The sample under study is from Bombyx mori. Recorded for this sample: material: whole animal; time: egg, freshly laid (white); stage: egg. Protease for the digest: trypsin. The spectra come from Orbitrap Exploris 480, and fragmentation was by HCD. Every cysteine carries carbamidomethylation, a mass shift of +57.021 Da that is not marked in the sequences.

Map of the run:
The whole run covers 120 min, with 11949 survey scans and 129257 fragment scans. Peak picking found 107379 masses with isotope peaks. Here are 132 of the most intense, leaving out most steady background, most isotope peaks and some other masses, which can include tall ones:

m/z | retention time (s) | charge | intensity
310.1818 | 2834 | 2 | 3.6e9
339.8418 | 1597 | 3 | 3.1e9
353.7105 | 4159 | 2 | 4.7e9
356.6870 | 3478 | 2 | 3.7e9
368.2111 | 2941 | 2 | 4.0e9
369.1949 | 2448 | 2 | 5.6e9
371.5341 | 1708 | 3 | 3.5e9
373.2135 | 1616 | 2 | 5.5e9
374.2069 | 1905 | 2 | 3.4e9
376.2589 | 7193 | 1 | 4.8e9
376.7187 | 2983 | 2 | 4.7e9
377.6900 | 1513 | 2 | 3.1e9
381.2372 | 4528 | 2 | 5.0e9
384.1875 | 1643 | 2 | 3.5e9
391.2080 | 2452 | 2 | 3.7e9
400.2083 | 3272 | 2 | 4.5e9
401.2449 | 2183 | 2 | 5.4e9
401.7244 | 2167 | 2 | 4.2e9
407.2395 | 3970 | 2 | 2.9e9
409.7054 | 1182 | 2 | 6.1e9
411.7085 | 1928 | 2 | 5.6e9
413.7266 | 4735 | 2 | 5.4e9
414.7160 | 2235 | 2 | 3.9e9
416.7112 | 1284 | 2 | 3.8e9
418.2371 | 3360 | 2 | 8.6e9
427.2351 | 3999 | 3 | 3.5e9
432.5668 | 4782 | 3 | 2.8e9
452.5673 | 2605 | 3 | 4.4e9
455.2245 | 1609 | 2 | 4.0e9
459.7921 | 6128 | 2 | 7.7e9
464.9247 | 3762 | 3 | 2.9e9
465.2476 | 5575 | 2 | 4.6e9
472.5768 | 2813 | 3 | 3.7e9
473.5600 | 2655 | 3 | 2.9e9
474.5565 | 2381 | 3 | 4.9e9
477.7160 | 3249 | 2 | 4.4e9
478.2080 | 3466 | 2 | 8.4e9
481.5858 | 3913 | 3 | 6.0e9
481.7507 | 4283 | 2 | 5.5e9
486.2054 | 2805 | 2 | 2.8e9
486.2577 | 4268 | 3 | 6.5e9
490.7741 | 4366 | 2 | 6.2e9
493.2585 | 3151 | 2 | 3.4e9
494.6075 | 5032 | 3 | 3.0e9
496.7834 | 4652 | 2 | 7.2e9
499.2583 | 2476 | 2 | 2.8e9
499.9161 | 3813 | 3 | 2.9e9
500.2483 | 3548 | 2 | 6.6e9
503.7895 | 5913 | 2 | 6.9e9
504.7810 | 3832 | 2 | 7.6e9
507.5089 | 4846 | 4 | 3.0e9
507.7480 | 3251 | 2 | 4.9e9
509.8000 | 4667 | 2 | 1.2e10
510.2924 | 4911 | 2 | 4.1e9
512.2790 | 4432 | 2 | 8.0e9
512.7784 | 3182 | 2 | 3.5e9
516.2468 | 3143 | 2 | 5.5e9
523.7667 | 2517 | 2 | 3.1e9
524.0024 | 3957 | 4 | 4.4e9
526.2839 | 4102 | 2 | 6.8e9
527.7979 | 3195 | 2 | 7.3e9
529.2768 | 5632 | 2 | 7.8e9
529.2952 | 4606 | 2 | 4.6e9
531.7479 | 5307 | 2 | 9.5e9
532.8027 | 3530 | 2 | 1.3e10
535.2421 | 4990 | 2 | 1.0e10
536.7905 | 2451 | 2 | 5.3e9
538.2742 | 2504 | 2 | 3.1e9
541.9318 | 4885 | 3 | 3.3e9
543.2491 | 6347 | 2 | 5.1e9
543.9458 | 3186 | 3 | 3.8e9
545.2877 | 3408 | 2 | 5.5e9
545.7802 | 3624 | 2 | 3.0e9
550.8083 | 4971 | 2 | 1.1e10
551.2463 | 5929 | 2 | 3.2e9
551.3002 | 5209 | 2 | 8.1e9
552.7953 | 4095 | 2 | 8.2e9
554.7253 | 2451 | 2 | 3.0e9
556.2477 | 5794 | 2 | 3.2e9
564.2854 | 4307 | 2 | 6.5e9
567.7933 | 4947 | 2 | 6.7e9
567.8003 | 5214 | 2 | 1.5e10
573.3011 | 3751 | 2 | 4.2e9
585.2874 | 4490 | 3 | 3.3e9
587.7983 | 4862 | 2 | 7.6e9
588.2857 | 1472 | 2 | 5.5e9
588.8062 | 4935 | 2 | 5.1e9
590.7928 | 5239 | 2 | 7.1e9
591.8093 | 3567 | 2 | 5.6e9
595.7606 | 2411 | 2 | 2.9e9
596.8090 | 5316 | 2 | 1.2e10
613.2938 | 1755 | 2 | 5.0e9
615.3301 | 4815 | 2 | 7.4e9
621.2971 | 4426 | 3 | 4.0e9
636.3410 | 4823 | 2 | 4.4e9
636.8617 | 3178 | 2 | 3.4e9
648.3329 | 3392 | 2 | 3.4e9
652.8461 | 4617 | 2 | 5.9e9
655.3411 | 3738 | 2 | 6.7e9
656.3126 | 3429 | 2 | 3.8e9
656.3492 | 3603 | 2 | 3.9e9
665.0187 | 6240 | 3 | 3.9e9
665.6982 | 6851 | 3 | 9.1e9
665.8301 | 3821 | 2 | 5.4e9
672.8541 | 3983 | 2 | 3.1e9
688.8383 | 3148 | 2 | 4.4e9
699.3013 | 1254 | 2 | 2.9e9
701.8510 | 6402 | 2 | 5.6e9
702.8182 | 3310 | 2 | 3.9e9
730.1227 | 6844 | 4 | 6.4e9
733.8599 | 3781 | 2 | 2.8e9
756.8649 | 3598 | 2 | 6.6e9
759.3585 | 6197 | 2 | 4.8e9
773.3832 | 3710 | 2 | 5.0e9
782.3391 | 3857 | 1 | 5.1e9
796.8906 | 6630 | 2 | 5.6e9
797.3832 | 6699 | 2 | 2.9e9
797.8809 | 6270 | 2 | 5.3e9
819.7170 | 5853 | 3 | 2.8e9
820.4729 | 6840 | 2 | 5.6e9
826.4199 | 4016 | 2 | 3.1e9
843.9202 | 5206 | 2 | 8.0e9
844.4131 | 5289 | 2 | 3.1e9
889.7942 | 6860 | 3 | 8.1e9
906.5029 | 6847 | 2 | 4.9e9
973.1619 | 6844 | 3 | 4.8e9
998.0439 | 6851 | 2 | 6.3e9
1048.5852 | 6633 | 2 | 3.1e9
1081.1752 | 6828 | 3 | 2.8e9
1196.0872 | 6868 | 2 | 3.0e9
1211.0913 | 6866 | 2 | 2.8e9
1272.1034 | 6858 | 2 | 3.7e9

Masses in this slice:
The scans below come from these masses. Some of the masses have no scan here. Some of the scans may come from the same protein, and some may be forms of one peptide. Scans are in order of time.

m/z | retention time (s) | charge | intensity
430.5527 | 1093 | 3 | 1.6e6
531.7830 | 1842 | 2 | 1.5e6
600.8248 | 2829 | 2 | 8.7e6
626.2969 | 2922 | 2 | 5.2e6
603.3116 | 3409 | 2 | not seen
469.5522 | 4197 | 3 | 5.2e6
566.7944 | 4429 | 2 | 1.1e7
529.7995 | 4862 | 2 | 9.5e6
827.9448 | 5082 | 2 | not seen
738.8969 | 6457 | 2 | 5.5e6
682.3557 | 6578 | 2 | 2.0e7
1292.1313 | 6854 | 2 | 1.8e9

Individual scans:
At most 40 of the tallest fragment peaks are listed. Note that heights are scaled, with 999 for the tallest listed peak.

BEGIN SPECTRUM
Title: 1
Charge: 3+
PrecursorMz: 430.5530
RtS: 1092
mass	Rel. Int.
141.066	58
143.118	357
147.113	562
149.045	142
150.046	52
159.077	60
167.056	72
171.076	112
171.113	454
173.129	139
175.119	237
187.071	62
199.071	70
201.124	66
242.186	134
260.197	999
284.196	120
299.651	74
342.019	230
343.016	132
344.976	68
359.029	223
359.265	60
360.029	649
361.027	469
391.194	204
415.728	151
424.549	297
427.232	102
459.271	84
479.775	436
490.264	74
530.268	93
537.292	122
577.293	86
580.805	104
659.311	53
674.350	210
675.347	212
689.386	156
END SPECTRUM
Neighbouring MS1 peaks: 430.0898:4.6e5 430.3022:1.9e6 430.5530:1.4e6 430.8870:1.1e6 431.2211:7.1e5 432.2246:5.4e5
Call: ESDKRPSVSER
ID confidence: secure
Alternatives: none
Identified fragments: 175.119 [y1+] | 391.194 [y3+] | 490.264 [y4+] | 577.293 [y5+] | 674.350 [y6+] | 415.728 [y7++] | 479.775 [y8++] | 537.292 [y9++] | 580.805 [y10++] | 199.071 [b2-H2O+] | 299.651 [b5-H2O++] | 424.549 [p-H2O+++]

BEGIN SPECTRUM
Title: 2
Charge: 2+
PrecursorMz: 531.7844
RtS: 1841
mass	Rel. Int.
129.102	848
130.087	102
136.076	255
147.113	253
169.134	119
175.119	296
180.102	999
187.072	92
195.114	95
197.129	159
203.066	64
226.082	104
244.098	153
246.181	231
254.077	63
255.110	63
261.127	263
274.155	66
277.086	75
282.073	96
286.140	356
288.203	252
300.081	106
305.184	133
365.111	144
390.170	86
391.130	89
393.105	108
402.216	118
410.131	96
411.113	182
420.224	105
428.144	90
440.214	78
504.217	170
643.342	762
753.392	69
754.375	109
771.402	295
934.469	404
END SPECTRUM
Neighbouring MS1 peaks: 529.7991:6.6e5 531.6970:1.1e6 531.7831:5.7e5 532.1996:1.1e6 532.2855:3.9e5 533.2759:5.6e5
Call: KYQPEEIR
ID confidence: secure
Alternatives: none
Identified fragments: 175.119 [y1+] | 288.203 [y2+] | 643.342 [y5+] | 771.402 [y6+] | 934.469 [y7+] | 420.224 [b3+] | 753.392 [y6-H2O+] | 754.375 [y6-NH3+] | 274.155 [b2-H2O+] | 402.216 [b3-H2O+] | 136.076 [imm. Y]

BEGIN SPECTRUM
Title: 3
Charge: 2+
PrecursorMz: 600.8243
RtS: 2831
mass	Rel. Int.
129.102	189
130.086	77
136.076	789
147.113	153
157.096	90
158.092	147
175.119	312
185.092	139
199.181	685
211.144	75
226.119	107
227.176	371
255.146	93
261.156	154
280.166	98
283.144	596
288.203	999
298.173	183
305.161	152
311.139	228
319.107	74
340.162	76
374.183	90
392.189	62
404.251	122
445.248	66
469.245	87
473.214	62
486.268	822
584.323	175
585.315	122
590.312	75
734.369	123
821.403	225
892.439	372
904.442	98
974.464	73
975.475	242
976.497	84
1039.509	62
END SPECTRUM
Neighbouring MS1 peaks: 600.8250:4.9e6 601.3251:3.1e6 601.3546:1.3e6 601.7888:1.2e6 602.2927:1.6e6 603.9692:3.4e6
Call: LIASCAVPQNK
ID confidence: probable
Alternatives: none
Identified fragments: 147.113 [y1+] | 261.156 [y2+] | 486.268 [y4+] | 227.176 [b2+] | 129.102 [y1-H2O+] | 130.086 [y1-NH3+] | 469.245 [y4-NH3+] | 199.181 [a2+] | 319.107 [int ASC] | 340.162 [int PQN]
Probable co-eluting peptide: YFASGSADGSIK, charge 2, m/z 601.79; its peaks: 311.139 [b2+] | 404.251 [y4+] | 590.312 [y6+] | 734.369 [y8+] | 821.403 [y9+] | 892.439 [y10+] | 1039.509 [y11+]

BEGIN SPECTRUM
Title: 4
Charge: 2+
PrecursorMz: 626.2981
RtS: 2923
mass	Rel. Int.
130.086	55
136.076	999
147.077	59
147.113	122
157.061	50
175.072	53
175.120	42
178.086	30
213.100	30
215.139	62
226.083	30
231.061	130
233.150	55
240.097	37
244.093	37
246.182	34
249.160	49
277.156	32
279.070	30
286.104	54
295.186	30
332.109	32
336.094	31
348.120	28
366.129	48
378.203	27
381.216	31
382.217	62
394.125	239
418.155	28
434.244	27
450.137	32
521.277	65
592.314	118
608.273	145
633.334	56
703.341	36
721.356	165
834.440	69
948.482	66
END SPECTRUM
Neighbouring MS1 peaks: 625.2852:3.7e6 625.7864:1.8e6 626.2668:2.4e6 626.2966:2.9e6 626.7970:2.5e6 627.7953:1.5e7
Call: SSENLEASGMVK
ID confidence: secure
Alternatives: none
Identified fragments: 147.113 [y1+] | 246.182 [y2+] | 434.244 [y4+] | 521.277 [y5+] | 592.314 [y6+] | 721.356 [y7+] | 834.440 [y8+] | 948.482 [y9+] | 175.072 [b2+] | 418.155 [b4+] | 130.086 [y1-NH3+] | 703.341 [y7-H2O+] | 157.061 [b2-H2O+] | 286.104 [b3-H2O+] | 147.077 [a2+]

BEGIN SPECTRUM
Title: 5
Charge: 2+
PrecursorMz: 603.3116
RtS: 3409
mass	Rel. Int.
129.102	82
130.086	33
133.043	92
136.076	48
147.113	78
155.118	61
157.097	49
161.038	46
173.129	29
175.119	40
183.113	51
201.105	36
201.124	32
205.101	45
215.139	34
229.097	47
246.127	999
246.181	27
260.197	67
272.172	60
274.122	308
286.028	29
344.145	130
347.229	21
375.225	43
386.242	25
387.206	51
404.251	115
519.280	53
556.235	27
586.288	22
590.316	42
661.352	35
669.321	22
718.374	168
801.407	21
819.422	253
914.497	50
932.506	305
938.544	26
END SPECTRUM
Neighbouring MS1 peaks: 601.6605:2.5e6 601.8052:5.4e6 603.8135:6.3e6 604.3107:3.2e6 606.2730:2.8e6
Call: CILTGAADGTVK
ID confidence: secure
Alternatives: none
Identified fragments: 147.113 [y1+] | 246.181 [y2+] | 347.229 [y3+] | 404.251 [y4+] | 519.280 [y5+] | 590.316 [y6+] | 661.352 [y7+] | 718.374 [y8+] | 819.422 [y9+] | 932.506 [y10+] | 274.122 [b2+] | 387.206 [b3+] | 129.102 [y1-H2O+] | 130.086 [y1-NH3+] | 386.242 [y4-H2O+] | 801.407 [y9-H2O+] | 914.497 [y10-H2O+] | 133.043 [a1+] | 246.127 [a2+] | 173.129 [int TV-CO] | 183.113 [int TV-H2O] | 201.124 [int TV] | 215.139 [int LT]

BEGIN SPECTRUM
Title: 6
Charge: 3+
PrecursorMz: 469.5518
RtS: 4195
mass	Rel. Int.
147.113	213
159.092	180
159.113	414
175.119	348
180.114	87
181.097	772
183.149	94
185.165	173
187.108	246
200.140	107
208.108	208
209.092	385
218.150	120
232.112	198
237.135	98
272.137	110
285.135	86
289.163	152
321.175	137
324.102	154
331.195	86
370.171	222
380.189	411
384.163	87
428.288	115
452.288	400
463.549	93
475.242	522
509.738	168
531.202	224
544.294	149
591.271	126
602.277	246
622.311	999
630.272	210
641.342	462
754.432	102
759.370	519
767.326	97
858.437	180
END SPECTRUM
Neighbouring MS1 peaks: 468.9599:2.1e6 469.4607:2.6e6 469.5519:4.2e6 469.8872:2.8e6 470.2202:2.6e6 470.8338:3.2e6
Call: QPYCVHFWNR
ID confidence: secure
Alternatives: none
Identified fragments: 175.119 [y1+] | 289.163 [y2+] | 475.242 [y3+] | 622.311 [y4+] | 759.370 [y5+] | 380.189 [y5++] | 858.437 [y6+] | 509.738 [y7++] | 591.271 [y8++] | 272.137 [y2-NH3+] | 208.108 [b2-H2O+] | 209.092 [b2-NH3+] | 531.202 [b4-H2O+] | 630.272 [b5-H2O+] | 767.326 [b6-H2O+] | 463.549 [p-H2O+++] | 237.135 [int VH] | 285.135 [int HF] | 324.102 [int YC] | 159.092 [imm. W]

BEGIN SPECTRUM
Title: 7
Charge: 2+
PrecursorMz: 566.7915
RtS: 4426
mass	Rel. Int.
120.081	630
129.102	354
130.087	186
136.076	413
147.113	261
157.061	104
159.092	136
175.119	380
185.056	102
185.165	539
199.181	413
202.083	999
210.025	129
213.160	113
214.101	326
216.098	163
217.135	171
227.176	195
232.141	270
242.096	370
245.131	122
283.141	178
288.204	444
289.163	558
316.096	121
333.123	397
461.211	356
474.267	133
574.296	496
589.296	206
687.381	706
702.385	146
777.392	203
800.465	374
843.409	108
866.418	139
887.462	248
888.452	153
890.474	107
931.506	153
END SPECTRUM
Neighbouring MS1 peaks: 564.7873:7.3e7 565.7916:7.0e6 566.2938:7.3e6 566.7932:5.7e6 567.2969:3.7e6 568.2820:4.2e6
Call: SNMLLIGDNR
ID confidence: secure
Alternatives: none
Identified fragments: 175.119 [y1+] | 289.163 [y2+] | 461.211 [y4+] | 574.296 [y5+] | 687.381 [y6+] | 800.465 [y7+] | 931.506 [y8+] | 202.083 [b2+] | 333.123 [b3+] | 185.056 [b2-NH3+] | 316.096 [b3-NH3+] | 199.181 [int LL-CO] | 217.135 [int ML-CO] | 227.176 [int LL] | 245.131 [int ML]

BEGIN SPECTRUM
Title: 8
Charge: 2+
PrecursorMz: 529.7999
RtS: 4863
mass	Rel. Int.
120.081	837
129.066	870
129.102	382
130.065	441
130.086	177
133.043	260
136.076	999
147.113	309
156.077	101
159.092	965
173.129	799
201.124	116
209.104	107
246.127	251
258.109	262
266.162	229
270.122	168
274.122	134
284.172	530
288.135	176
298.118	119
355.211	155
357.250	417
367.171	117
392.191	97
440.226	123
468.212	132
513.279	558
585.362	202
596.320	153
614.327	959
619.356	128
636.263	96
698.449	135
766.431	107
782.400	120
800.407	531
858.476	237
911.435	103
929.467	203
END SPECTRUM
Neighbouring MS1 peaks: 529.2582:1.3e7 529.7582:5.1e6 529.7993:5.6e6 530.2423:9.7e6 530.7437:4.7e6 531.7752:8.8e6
Call: SLCIVEPLK
ID confidence: probable
Alternatives: none
Identified fragments: 147.113 [y1+] | 357.250 [y3+] | 585.362 [y5+] | 698.449 [y6+] | 858.476 [y7+] | 201.124 [b2+] | 129.102 [y1-H2O+] | 130.086 [y1-NH3+] | 173.129 [a2+] | 133.043 [imm. C(cam)]

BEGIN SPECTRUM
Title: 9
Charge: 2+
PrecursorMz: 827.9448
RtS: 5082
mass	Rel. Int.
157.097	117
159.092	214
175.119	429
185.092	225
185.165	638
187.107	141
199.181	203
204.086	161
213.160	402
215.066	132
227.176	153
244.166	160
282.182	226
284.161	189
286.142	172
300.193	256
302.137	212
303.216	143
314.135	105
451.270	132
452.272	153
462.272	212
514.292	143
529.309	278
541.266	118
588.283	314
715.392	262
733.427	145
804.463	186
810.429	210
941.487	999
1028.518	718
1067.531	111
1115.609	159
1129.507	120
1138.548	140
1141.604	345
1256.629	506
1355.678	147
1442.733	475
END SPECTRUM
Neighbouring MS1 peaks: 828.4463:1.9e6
Call: IVSVDLSPEWPEKR
ID confidence: secure
Alternatives: none
Identified fragments: 175.119 [y1+] | 303.216 [y2+] | 529.309 [y4+] | 715.392 [y5+] | 941.487 [y7+] | 1028.518 [y8+] | 1141.604 [y9+] | 1256.629 [y10+] | 1442.733 [y12+] | 213.160 [b2+] | 300.193 [b3+] | 514.292 [b5+] | 282.182 [b3-H2O+] | 185.165 [a2+] | 157.097 [int SP-CO] | 185.092 [int SP] | 187.107 [int VS] | 302.137 [int SVD] | 314.135 [int SPE] | 159.092 [imm. W]

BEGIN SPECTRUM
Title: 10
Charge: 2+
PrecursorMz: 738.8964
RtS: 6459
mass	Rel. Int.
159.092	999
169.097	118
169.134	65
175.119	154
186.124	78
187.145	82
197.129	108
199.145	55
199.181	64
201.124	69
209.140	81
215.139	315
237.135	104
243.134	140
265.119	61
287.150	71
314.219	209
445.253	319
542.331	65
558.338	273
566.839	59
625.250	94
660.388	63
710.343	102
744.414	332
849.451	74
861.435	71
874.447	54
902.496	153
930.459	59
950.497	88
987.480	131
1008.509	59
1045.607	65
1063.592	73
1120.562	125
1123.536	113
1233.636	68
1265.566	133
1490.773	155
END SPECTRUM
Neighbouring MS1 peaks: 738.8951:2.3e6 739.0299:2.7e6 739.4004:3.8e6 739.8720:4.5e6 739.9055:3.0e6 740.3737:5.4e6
Call: QWVITNIAQEFK
ID confidence: probable
Alternatives: none
Identified fragments: 849.451 [y7+] | 950.497 [y8+] | 1063.592 [y9+] | 287.150 [a2+] | 159.092 [imm. W]

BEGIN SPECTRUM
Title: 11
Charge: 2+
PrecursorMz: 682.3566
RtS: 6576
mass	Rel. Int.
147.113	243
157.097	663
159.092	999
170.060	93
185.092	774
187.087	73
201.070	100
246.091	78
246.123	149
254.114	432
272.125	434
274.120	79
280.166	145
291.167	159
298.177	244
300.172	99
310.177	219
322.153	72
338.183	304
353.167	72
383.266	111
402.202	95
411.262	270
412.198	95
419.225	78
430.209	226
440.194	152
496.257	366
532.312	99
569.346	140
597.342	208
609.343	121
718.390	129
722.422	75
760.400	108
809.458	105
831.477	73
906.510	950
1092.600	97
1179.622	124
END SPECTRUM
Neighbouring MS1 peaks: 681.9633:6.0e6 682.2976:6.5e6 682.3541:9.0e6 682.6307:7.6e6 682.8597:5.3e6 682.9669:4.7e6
Call: SPSWPSLLWYK
ID confidence: secure
Alternatives: none
Identified fragments: 147.113 [y1+] | 310.177 [y2+] | 496.257 [y3+] | 609.343 [y4+] | 722.422 [y5+] | 809.458 [y6+] | 906.510 [y7+] | 1092.600 [y8+] | 1179.622 [y9+] | 185.092 [b2+] | 272.125 [b3+] | 254.114 [b3-H2O+] | 440.194 [b4-H2O+] | 157.097 [a2+] | 246.123 [int SW-CO] | 274.120 [int SW] | 280.166 [int PSL-H2O] | 298.177 [int PSL] | 300.172 [int LW] | 411.262 [int PSLL] | 597.342 [int PSLLW] | 760.400 [int PSLLWY] | 159.092 [imm. W]

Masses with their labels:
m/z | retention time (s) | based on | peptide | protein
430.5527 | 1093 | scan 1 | ESDKRPSVSER | Gem-associated protein 5 (A0A8R2DLY2)
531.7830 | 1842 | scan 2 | KYQPEEIR | Gem-associated protein 5 (A0A8R2DLY2)
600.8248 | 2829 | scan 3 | LIASCAVPQNK | Gem-associated protein 5 (A0A8R2DLY2)
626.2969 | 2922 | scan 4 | SSENLEASGMVK | Gem-associated protein 5 (A0A8R2DLY2)
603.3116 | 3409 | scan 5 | CILTGAADGTVK | Gem-associated protein 5 (A0A8R2DLY2)
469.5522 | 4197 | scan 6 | QPYCVHFWNR | Gem-associated protein 5 (A0A8R2DLY2)
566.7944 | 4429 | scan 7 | SNMLLIGDNR | Gem-associated protein 5 (A0A8R2DLY2)
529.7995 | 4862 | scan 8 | SLCIVEPLK | Gem-associated protein 5 (A0A8R2DLY2)
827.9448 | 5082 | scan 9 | IVSVDLSPEWPEKR | Gem-associated protein 5 (A0A8R2DLY2)
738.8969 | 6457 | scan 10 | QWVITNIAQEFK | Gem-associated protein 5 (A0A8R2DLY2)
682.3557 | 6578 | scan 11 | SPSWPSLLWYK | Gem-associated protein 5 (A0A8R2DLY2)
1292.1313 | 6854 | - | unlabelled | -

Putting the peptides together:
- Scans 1, 2, 3, 4, 5, 6, 7, 8, 9, 10 and 11: 11 peptides of Gem-associated protein 5 (A0A8R2DLY2). These scans cover residues 34-42, 52-61, 67-104, 226-236, 256-267, 300-307, 401-411 and 417-437 of its 1226 residues.